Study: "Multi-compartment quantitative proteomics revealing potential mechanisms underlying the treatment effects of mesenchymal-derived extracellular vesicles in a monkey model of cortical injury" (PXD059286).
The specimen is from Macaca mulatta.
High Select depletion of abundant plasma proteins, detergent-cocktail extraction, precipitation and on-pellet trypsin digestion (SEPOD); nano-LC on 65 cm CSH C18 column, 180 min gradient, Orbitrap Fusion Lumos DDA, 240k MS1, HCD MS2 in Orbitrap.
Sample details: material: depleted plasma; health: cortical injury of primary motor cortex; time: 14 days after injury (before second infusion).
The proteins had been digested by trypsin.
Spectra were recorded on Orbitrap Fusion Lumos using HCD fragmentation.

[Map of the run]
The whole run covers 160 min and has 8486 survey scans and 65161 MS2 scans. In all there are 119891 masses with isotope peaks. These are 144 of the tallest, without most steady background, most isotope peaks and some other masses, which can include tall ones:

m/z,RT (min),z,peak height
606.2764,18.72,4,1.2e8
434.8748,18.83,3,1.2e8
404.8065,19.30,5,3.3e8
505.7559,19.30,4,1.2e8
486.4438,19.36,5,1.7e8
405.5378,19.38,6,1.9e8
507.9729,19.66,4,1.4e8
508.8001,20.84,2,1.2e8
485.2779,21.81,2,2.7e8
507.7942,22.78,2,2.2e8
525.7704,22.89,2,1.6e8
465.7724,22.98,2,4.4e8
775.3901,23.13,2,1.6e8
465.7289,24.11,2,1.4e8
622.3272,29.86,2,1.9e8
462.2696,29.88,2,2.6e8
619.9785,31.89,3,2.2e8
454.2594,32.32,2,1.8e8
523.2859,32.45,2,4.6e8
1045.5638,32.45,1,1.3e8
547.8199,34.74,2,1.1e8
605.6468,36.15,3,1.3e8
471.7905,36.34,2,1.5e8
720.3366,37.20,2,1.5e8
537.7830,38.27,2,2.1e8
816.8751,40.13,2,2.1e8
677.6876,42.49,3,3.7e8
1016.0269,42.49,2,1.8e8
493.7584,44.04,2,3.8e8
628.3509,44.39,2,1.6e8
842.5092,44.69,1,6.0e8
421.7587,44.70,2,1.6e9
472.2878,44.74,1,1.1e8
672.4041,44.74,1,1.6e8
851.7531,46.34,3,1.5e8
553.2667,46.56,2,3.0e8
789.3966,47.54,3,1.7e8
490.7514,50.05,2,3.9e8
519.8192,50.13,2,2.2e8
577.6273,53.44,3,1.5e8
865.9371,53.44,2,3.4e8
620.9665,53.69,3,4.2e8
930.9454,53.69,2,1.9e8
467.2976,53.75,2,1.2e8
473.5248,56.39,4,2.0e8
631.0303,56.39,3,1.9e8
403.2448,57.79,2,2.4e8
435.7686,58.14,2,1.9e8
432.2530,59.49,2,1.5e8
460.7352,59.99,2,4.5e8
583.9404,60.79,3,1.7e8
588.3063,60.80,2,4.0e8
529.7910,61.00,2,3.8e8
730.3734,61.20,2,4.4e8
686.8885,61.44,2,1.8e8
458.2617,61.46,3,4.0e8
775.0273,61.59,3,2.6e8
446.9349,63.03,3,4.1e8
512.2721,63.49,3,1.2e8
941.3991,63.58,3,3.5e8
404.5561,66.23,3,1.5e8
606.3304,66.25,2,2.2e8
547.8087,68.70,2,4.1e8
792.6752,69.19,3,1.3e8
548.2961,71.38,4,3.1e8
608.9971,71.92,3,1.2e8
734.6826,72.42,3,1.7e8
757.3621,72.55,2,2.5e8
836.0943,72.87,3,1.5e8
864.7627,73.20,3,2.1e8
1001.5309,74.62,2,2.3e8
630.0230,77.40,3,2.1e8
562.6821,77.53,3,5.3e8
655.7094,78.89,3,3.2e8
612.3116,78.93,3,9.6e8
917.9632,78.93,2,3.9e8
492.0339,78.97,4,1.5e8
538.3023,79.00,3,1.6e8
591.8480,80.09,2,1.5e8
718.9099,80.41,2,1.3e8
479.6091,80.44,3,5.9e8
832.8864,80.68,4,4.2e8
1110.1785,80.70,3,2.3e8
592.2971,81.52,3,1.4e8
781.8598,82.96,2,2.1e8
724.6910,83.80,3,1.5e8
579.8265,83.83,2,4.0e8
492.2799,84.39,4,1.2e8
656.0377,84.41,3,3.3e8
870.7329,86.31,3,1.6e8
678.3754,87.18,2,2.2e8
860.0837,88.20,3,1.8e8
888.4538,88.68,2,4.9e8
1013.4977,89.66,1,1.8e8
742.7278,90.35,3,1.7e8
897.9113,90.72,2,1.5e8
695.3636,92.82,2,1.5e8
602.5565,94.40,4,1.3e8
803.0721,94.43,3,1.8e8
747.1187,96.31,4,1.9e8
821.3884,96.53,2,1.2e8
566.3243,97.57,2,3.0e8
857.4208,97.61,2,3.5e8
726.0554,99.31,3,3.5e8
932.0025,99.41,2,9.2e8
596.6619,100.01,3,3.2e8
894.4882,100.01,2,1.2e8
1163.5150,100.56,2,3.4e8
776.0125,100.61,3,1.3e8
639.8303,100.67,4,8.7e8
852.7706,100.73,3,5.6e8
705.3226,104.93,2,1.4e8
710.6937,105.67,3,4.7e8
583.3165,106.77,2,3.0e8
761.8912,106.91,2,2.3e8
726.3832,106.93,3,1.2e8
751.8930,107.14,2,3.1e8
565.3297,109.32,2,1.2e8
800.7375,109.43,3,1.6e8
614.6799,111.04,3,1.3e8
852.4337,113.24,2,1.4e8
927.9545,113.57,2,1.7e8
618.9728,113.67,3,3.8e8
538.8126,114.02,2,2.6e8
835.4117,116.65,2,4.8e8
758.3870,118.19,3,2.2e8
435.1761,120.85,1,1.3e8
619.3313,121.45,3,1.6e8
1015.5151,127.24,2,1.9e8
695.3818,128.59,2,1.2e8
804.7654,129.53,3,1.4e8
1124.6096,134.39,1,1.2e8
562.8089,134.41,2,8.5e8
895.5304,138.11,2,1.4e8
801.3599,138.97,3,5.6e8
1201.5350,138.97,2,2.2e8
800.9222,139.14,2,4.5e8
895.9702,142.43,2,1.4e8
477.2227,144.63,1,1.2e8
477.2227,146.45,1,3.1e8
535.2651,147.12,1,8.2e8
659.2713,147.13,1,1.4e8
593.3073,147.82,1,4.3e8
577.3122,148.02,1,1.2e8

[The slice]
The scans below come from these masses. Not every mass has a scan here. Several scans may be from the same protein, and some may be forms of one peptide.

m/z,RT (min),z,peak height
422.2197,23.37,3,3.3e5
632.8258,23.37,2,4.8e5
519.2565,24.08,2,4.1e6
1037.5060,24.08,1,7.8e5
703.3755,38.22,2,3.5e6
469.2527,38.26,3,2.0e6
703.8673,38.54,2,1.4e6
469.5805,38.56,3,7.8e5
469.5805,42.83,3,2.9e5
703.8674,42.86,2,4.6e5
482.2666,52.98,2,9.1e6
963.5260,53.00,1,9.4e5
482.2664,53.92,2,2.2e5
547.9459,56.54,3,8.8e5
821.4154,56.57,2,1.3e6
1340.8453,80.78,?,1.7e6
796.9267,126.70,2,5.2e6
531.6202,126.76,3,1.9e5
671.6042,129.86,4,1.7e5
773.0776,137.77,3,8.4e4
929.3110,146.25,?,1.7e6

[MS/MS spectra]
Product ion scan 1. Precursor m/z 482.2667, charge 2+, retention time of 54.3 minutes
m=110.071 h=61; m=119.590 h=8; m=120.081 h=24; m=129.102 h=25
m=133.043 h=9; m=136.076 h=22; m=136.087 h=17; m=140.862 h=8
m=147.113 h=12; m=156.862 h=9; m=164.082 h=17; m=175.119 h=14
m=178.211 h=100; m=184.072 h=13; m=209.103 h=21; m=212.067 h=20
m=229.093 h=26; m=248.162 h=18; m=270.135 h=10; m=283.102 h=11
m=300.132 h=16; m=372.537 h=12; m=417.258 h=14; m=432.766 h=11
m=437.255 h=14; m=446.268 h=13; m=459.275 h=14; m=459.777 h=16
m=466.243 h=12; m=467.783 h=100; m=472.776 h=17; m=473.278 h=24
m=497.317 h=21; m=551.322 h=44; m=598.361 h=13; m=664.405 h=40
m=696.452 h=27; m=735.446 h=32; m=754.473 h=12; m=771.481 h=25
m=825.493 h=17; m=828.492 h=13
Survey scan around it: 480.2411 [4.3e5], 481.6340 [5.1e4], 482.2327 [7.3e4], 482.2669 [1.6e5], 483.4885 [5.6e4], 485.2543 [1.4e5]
Fragment annotation:
* 147.11 = y1 +K
* 248.16 = y2 +T
* 551.32 = y5 +GFV
* 664.41 = y6 +L
* 735.45 = y7 +A
* 229.09 = b2 +NN
* 300.13 = b3 +A
* 129.10 = y1-H2O
* 212.07 = b2-NH3
* 283.10 = b3-NH3
* 120.08 = Imm-F
Proposed peptide: NNALGFVTK, probability 0.99
Protein: Apolipoprotein B-100 (APOB, F7CEU1)

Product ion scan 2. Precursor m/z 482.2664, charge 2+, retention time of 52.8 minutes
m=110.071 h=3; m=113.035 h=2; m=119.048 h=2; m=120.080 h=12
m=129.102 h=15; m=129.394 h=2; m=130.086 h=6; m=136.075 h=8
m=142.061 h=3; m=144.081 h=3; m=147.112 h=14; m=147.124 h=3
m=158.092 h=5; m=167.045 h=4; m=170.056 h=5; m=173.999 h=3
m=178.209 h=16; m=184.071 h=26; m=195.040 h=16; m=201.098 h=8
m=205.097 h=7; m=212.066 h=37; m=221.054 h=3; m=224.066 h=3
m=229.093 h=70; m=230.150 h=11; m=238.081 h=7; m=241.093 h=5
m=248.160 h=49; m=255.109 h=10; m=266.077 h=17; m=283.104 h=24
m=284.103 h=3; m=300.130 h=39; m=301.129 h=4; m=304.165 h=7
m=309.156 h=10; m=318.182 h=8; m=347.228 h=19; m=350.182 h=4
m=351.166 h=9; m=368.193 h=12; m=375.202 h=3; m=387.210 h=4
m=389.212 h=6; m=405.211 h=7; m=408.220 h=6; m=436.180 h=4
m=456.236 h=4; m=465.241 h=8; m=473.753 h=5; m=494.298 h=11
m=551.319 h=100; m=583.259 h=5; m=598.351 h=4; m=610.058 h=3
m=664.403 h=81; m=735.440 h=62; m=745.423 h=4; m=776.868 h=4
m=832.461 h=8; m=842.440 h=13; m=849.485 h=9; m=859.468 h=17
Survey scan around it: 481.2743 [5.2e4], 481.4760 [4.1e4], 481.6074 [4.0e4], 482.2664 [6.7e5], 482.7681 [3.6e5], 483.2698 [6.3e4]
The same precursor as scan 1. Shared peaks include that scan's b2, b3, y1, y2, y5, y6 and y7.
Fragment annotation:
* 147.11 = y1 +K
* 248.16 = y2 +T
* 347.23 = y3 +V
* 494.30 = y4 +F
* 551.32 = y5 +G
* 664.40 = y6 +L
* 735.44 = y7 +A
* 849.49 = y8 +N
* 229.09 = b2 +NN
* 300.13 = b3 +A
* 129.10 = y1-H2O
* 130.09 = y1-NH3
* 230.15 = y2-H2O
* 832.46 = y8-NH3
* 212.07 = b2-NH3
* 283.10 = b3-NH3
* 201.10 = a2
* 473.75 = precursor-NH3++
* 205.10 = internal GF
* 304.17 = internal GFV
* 318.18 = internal LGF
* 405.21 = internal GFVT
* 120.08 = Imm-F
Proposed peptide: NNALGFVTK, probability 0.99
Protein: Apolipoprotein B-100 (APOB, F7CEU1)

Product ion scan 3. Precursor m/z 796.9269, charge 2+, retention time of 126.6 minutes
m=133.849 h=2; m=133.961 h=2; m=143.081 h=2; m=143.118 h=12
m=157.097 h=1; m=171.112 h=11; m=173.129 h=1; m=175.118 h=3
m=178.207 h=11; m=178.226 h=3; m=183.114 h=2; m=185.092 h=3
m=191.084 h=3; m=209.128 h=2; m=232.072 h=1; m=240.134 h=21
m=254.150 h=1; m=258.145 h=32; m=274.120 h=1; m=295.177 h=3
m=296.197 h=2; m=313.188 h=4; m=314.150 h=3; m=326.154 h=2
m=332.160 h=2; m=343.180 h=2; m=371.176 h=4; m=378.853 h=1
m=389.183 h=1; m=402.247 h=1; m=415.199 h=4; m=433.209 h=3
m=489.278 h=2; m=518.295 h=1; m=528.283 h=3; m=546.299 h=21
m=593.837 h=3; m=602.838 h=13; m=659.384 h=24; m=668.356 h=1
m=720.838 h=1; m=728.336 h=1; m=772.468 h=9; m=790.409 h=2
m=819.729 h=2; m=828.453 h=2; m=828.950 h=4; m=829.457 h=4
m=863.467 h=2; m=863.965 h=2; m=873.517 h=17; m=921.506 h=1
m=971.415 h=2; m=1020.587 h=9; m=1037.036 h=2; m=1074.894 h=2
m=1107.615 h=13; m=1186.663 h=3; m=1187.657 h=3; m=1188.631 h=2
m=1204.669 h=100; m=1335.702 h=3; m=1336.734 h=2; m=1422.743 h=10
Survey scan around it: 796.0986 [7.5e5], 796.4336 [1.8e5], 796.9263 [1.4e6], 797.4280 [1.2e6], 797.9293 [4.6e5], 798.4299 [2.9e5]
Fragment annotation:
* 175.12 = y1 +R
* 402.25 = y3 +NI
* 489.28 = y4 +S
* 546.30 = y5 +G
* 659.38 = y6 +L
* 772.47 = y7 +I
* 873.52 = y8 +T
* 1020.59 = y9 +F
* 1107.62 = y10 +S
* 1204.67 = y11 +P
* 602.84 = y11++
* 1335.70 = y12 +M
* 668.36 = y12++
* 1422.74 = y13 +S
* 171.11 = b2 +AV
* 258.15 = b3 +S
* 389.18 = b4 +M
* 1186.66 = y11-H2O
* 593.84 = y11-H2O++
* 240.13 = b3-H2O
* 371.18 = b4-H2O
* 143.12 = a2
* 157.10 = internal PS-CO
* 185.09 = internal PS
* 314.15 = internal PSF-H2O
* 332.16 = internal PSF
* 415.20 = internal VSMP
* 433.21 = internal PSFT
* 1187.66 = y11-H2O 13C
Proposed peptide: AVSMPSFTILGSNIR, probability 0.99
Protein: Apolipoprotein B-100 (APOB, F7CEU1)

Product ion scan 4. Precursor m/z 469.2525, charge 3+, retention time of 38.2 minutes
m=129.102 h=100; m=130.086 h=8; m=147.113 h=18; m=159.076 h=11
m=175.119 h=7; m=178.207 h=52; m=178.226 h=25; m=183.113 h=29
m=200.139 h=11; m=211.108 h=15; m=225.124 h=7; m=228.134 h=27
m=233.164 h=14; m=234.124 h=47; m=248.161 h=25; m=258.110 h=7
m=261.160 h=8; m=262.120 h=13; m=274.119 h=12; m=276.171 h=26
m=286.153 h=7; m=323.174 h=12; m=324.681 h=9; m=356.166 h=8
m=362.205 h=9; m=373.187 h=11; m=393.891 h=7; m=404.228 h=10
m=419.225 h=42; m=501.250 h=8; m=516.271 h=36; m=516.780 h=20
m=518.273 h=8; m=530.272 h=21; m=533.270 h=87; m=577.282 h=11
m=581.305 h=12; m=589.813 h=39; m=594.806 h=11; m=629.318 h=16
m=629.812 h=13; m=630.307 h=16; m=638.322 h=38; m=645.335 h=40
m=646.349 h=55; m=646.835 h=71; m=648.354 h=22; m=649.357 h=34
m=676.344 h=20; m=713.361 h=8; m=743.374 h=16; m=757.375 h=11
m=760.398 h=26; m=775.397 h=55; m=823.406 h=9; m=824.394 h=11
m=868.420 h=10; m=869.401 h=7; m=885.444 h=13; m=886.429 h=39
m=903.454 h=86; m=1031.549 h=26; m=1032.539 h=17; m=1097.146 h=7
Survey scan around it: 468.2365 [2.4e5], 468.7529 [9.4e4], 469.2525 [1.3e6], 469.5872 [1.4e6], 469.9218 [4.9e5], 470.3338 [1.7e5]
Fragment annotation:
* 147.11 = y1 +K
* 248.16 = y2 +T
* 362.21 = y3 +N
* 419.23 = y4 +G
* 533.27 = y5 +N
* 646.35 = y6 +L
* 775.40 = y7 +E
* 903.45 = y8 +Q
* 1031.55 = y9 +K
* 516.27 = y9++
* 589.81 = y10++ +F
* 646.84 = y11++ +N
* 228.13 = b2 +IN
* 760.40 = b6
* 129.10 = y1-H2O
* 130.09 = y1-NH3
* 629.32 = y6-NH3
* 757.38 = y7-H2O
* 885.44 = y8-H2O
* 886.43 = y8-NH3
* 581.31 = y10-NH3++
* 638.32 = y11-NH3++
* 211.11 = b2-NH3
* 743.37 = b6-NH3
* 200.14 = a2
* 234.12 = internal NF-CO
* 258.11 = internal QE
* 262.12 = internal NF
* 276.17 = internal FK
* 404.23 = internal FKQ
* 518.27 = internal NFKQ
Proposed peptide: INFKQELNGNTK, probability 0.99
Protein: Apolipoprotein B-100 (APOB, F7CEU1)

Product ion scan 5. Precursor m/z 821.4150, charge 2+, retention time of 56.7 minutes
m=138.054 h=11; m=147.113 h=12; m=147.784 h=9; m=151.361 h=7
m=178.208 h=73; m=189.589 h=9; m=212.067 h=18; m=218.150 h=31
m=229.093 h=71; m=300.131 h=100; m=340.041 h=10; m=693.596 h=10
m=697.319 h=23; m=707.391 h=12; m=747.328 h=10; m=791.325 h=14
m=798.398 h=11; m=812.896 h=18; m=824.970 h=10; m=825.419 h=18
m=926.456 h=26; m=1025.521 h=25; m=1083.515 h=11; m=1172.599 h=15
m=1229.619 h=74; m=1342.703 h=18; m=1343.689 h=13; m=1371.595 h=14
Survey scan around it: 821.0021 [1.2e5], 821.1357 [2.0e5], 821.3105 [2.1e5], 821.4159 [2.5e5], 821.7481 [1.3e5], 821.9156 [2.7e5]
Against scan 1, the neutral mass is about 678.30 Da heavier. Shared peaks include that scan's b2, b3 and y1. Moved by the same mass: scan 1's y2 to 926.46 (y8 here), y5 to 1229.62 (y11 here), y6 to 1342.70 (y12 here).
Fragment annotation:
* 147.11 = y1 +K
* 218.15 = y2 +A
* 697.32 = y6
* 825.42 = y7 +K
* 926.46 = y8 +T
* 1025.52 = y9 +V
* 1172.60 = y10 +F
* 1229.62 = y11 +G
* 1342.70 = y12 +L
* 229.09 = b2 +NN
* 300.13 = b3 +A
* 212.07 = b2-NH3
* 812.90 = precursor-NH3++
Proposed peptide: NNALGFVTKSYNDAK, probability 0.99
Protein: Apolipoprotein B-100 (APOB, F7CEU1)

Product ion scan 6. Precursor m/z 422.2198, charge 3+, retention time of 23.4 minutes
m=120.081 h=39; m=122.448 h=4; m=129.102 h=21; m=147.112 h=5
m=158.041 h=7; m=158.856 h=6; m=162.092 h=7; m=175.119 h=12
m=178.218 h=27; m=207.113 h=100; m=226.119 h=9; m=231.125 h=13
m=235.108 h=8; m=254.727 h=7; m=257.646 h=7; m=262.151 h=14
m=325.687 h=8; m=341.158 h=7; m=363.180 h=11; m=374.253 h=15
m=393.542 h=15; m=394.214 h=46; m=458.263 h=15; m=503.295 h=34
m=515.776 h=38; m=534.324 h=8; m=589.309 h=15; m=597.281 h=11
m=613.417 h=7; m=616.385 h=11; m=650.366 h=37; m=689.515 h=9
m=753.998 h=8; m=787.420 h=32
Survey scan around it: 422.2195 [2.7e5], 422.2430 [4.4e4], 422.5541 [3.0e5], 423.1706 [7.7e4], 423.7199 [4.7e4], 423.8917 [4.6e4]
Fragment annotation:
* 175.12 = y1 +R
* 374.25 = y3 +KA
* 503.30 = y4 +E
* 650.37 = y5 +F
* 325.69 = y5++
* 787.42 = y6 +H
* 394.21 = y6++
* 458.26 = y7++ +K
* 515.78 = y8++ +D
* 589.31 = y9++ +F
* 235.11 = b2 +SF
* 597.28 = b5-H2O
* 207.11 = a2
* 120.08 = Imm-F
Proposed peptide: SFDKHFEKAR, probability 0.99
Protein: Apolipoprotein B-100 (APOB, F7CEU1)

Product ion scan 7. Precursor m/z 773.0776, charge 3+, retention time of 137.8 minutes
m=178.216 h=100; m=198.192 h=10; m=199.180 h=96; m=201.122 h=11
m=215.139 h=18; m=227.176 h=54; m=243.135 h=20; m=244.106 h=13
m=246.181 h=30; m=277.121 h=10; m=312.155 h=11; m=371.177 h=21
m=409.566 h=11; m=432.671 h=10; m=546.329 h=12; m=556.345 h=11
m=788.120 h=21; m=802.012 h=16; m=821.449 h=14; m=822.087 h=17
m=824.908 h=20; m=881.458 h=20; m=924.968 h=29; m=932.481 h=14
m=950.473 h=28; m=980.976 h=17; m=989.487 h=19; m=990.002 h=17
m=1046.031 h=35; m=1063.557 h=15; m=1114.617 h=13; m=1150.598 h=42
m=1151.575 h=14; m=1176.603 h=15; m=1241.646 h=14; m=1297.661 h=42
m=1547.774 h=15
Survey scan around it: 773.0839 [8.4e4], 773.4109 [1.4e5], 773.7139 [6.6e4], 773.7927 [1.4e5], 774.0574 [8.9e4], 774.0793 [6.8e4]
Fragment annotation:
* 246.18 = y2 +VK
* 546.33 = y5 +KGD
* 821.45 = y8 +SST
* 950.47 = y9 +E
* 1063.56 = y10 +I
* 1150.60 = y11 +S
* 1297.66 = y12 +F
* 1547.77 = y14 +SY
* 824.91 = y15++ +T
* 881.46 = y16++ +L
* 924.97 = y17++ +S
* 989.49 = y18++ +E
* 1046.03 = y19++ +L
* 227.18 = b2 +LI
* 932.48 = y9-H2O
* 980.98 = y18-NH3++
* 199.18 = a2
* 201.12 = internal SL
* 215.14 = internal LT
* 243.14 = internal LE
Proposed peptide: LILESLTSYFSIESSTKGDVK, probability 0.99
Protein: Apolipoprotein B-100 (APOB, F7CEU1)

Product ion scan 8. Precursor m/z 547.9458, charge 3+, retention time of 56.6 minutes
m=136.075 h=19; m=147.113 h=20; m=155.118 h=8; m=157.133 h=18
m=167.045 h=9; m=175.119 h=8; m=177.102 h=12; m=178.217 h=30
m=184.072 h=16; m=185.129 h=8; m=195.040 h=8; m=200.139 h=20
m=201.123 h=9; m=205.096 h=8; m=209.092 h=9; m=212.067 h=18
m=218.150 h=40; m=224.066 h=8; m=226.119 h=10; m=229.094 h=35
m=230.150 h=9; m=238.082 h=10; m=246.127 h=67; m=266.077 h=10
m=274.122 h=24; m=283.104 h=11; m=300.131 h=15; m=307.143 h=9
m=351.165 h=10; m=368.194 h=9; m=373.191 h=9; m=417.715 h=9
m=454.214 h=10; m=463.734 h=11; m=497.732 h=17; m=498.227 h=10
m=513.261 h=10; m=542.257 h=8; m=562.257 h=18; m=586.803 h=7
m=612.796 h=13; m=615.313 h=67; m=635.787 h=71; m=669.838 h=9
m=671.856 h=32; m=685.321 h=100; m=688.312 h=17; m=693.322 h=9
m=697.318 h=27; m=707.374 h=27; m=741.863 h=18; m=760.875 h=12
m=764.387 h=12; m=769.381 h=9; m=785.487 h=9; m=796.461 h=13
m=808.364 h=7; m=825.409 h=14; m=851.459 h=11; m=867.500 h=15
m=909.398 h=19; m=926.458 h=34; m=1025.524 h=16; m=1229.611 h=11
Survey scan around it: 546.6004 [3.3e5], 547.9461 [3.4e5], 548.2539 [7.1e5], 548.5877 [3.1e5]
The same neutral mass as scan 5, at another charge and at about the same time. Shared peaks include scan 5's b3, y1, y2, y6, y7, y8, y9 and y11.
Fragment annotation:
* 147.11 = y1 +K
* 218.15 = y2 +A
* 697.32 = y6
* 825.41 = y7 +K
* 926.46 = y8 +T
* 463.73 = y8++
* 1025.52 = y9 +V
* 513.26 = y9++
* 586.80 = y10++ +F
* 1229.61 = y11 +G
* 615.31 = y11++
* 671.86 = y12++ +L
* 707.37 = y13++ +A
* 764.39 = y14++ +N
* 229.09 = b2 +NN
* 300.13 = b3 +A
* 200.14 = y2-H2O
* 201.12 = y2-NH3
* 212.07 = b2-NH3
* 283.10 = b3-NH3
* 136.08 = Imm-Y
Proposed peptide: NNALGFVTKSYNDAK, probability 0.99
Protein: Apolipoprotein B-100 (APOB, F7CEU1)

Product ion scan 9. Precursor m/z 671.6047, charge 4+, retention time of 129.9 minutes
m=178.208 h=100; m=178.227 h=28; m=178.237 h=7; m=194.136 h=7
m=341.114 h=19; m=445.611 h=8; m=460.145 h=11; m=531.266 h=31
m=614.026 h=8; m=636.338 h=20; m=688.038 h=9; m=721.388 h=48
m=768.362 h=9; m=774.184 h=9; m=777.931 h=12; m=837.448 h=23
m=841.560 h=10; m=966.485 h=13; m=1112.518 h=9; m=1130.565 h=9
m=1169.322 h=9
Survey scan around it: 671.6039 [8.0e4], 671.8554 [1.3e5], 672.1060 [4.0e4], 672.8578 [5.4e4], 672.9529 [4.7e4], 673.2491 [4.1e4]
Fragment annotation:
* 837.45 = y7
* 966.49 = y8 +E
* 531.27 = b9++
* 636.34 = b11++ +PL
* 721.39 = b13++ +AV
* 777.93 = b14++ +L
* 1112.52 = y9-NH3
Proposed peptide: NTHRHSITNPLAVLYEFTSQNIK, probability 0.90
Protein: Apolipoprotein B-100 (APOB, F7CEU1)

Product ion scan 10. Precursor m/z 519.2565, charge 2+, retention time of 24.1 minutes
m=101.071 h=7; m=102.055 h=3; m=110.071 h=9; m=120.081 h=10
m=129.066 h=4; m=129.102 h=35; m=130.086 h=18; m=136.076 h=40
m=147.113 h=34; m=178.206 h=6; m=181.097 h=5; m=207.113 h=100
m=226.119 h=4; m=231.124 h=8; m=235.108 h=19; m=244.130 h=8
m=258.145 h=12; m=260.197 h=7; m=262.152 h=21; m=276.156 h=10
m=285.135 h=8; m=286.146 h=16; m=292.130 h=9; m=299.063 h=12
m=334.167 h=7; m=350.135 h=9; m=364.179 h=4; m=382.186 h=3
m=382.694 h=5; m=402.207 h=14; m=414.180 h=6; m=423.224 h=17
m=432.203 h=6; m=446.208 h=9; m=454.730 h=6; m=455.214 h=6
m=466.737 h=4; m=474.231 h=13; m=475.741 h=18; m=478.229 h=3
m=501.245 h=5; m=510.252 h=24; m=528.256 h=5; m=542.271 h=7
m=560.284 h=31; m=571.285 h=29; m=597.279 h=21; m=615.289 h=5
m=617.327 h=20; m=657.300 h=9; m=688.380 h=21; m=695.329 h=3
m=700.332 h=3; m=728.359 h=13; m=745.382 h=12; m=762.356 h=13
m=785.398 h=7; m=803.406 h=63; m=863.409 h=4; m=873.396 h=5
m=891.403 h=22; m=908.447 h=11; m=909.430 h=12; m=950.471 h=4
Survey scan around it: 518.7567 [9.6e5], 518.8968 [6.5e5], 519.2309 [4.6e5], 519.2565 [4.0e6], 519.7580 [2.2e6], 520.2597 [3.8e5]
Relative to scan 6, the neutral mass is about 227.14 Da lighter. Shared peaks include that scan's b2. Shifted by that mass, divided by the ion's charge: scan 6's y3 to 147.11 (y1 here), y4 to 276.16 (y2 here), y5 to 423.22 (y3 here), y6 to 560.28 (y4 here), y8++ to 402.21 (y6++ here).
Fragment annotation:
* 147.11 = y1 +K
* 276.16 = y2 +E
* 423.22 = y3 +F
* 560.28 = y4 +H
* 688.38 = y5 +K
* 803.41 = y6 +D
* 402.21 = y6++
* 950.47 = y7 +F
* 475.74 = y7++
* 235.11 = b2 +SF
* 350.14 = b3 +D
* 478.23 = b4 +K
* 615.29 = b5 +H
* 762.36 = b6 +F
* 891.40 = b7 +E
* 446.21 = b7++
* 129.10 = y1-H2O
* 130.09 = y1-NH3
* 258.15 = y2-H2O
* 542.27 = y4-H2O
* 785.40 = y6-H2O
* 466.74 = y7-H2O++
* 597.28 = b5-H2O
* 873.40 = b7-H2O
* 207.11 = a2
* 863.41 = a7
* 510.25 = precursor-H2O++
* 244.13 = internal DK
* 285.14 = internal HF
* 414.18 = internal HFE
* 528.26 = internal FDKH
* 102.06 = Imm-E
* 110.07 = Imm-H
* 120.08 = Imm-F
Proposed peptide: SFDKHFEK, probability 0.99
Protein: Apolipoprotein B-100 (APOB, F7CEU1)

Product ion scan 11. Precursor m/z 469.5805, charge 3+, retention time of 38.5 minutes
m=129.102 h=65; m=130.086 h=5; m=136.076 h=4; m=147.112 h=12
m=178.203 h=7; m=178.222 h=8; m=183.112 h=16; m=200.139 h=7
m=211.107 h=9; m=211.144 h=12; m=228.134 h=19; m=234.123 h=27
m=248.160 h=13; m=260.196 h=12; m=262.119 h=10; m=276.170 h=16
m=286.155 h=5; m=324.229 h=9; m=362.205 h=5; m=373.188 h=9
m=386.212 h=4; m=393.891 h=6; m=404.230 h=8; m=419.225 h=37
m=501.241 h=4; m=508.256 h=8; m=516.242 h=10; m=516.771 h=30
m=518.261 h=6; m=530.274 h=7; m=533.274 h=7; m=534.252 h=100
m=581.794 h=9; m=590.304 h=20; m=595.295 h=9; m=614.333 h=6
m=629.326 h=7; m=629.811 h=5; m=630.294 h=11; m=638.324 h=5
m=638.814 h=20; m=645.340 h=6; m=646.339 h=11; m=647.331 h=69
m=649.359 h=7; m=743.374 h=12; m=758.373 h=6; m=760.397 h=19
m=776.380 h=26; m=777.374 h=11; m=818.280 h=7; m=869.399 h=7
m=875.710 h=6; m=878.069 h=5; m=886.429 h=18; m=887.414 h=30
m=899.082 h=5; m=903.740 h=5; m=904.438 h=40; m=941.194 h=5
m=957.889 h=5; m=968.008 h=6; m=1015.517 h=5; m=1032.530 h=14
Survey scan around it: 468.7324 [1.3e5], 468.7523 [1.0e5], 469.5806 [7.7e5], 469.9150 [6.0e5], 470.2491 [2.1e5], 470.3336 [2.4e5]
Against scan 4, this peptide measures about 0.98 Da heavier. The peaks in common include that scan's b2, b6, y1, y2, y3 and y4. Shifted by that mass: scan 4's y5 to 534.25, y6 to 647.33, y7 to 776.38, y8 to 904.44, y9 to 1032.53.
Fragment annotation:
* 147.11 = y1 +K
* 248.16 = y2 +T
* 362.21 = y3 +N
* 419.23 = y4 +G
* 534.25 = y5 +N[+0.9840]
* 647.33 = y6 +L
* 776.38 = y7 +E
* 904.44 = y8 +Q
* 1032.53 = y9 +K
* 516.77 = y9++
* 590.30 = y10++ +F
* 228.13 = b2 +IN
* 760.40 = b6
* 129.10 = y1-H2O
* 130.09 = y1-NH3
* 516.24 = y5-H2O
* 629.33 = y6-H2O
* 758.37 = y7-H2O
* 886.43 = y8-H2O
* 887.41 = y8-NH3
* 1015.52 = y9-NH3
* 508.26 = y9-NH3++
* 581.79 = y10-NH3++
* 638.32 = y11-H2O++
* 638.81 = y11-NH3++
* 211.11 = b2-NH3
* 614.33 = b5-NH3
* 743.37 = b6-NH3
* 200.14 = a2
* 234.12 = internal NF-CO
* 262.12 = internal NF
* 276.17 = internal FK
* 404.23 = internal FKQ
* 533.27 = internal FKQE
Proposed peptide: INFKQELN[+0.9840]GNTK, probability 0.99
Protein: Apolipoprotein B-100 (APOB, F7CEU1)

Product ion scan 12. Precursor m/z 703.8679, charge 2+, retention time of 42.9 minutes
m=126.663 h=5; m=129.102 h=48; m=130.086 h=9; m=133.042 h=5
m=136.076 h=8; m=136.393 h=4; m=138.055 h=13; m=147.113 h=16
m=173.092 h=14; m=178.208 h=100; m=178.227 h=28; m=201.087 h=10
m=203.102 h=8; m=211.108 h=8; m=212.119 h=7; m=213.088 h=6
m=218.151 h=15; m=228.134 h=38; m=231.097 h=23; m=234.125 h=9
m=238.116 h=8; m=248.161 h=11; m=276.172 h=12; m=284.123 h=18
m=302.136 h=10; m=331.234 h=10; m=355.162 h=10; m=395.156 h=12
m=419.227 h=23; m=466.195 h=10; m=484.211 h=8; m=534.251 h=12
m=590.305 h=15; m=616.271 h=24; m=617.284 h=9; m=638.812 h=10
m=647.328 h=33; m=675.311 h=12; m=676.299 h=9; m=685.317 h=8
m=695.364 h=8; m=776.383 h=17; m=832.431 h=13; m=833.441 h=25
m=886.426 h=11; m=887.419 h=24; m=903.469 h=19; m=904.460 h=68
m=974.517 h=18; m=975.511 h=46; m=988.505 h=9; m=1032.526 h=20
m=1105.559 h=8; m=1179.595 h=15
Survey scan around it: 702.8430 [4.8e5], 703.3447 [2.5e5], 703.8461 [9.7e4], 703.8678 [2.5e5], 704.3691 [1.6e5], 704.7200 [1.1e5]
The same neutral mass as scan 11, in a different charge state, but 4 min later. Recurring here: scan 11's y1, y2, y4, y5, y6, y7, y9 and y10++.
Fragment annotation:
* 147.11 = y1 +K
* 248.16 = y2 +T
* 419.23 = y4 +GN
* 534.25 = y5 +N[+0.9840]
* 647.33 = y6 +L
* 776.38 = y7 +E
* 1032.53 = y9 +KQ
* 1179.60 = y10 +F
* 590.31 = y10++
* 228.13 = b2 +IN
* 988.51 = b8
* 129.10 = y1-H2O
* 130.09 = y1-NH3
* 886.43 = y8-H2O
* 887.42 = y8-NH3
* 638.81 = y11-NH3++
* 211.11 = b2-NH3
* 695.36 = precursor-NH3++
Proposed peptide: INFKQELN[+0.9840]GNTK, probability 0.99
Protein: Apolipoprotein B-100 (APOB, F7CEU1)

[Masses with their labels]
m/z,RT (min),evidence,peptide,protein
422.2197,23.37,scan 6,SFDKHFEKAR,APOB
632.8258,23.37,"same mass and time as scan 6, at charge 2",SFDKHFEKAR,APOB
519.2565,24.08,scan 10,SFDKHFEK,APOB
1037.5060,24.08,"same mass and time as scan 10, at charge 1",SFDKHFEK,APOB
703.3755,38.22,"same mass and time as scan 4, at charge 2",INFKQELNGNTK,APOB
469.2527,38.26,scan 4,INFKQELNGNTK,APOB
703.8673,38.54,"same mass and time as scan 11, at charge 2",INFKQELN[+0.9840]GNTK,APOB
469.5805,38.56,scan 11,INFKQELN[+0.9840]GNTK,APOB
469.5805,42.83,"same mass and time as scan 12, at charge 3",INFKQELN[+0.9840]GNTK,APOB
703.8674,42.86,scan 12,INFKQELN[+0.9840]GNTK,APOB
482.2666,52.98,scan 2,NNALGFVTK,APOB
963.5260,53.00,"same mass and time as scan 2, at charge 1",NNALGFVTK,APOB
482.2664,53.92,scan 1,NNALGFVTK,APOB
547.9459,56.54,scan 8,NNALGFVTKSYNDAK,APOB
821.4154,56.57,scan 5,NNALGFVTKSYNDAK,APOB
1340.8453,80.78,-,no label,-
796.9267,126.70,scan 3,AVSMPSFTILGSNIR,APOB
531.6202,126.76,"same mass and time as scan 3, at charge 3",AVSMPSFTILGSNIR,APOB
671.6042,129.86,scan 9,NTHRHSITNPLAVLYEFTSQNIK,APOB
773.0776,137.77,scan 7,LILESLTSYFSIESSTKGDVK,APOB
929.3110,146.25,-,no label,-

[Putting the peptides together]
- Scans 1, 2, 3, 4, 5, 6, 7, 8, 9, 10, 11 and 12: 8 peptides of Apolipoprotein B-100 (APOB, F7CEU1). These scans cover residues 3176-3223, 3273-3287, 3434-3445 and 3477-3497 of its 4555 residues.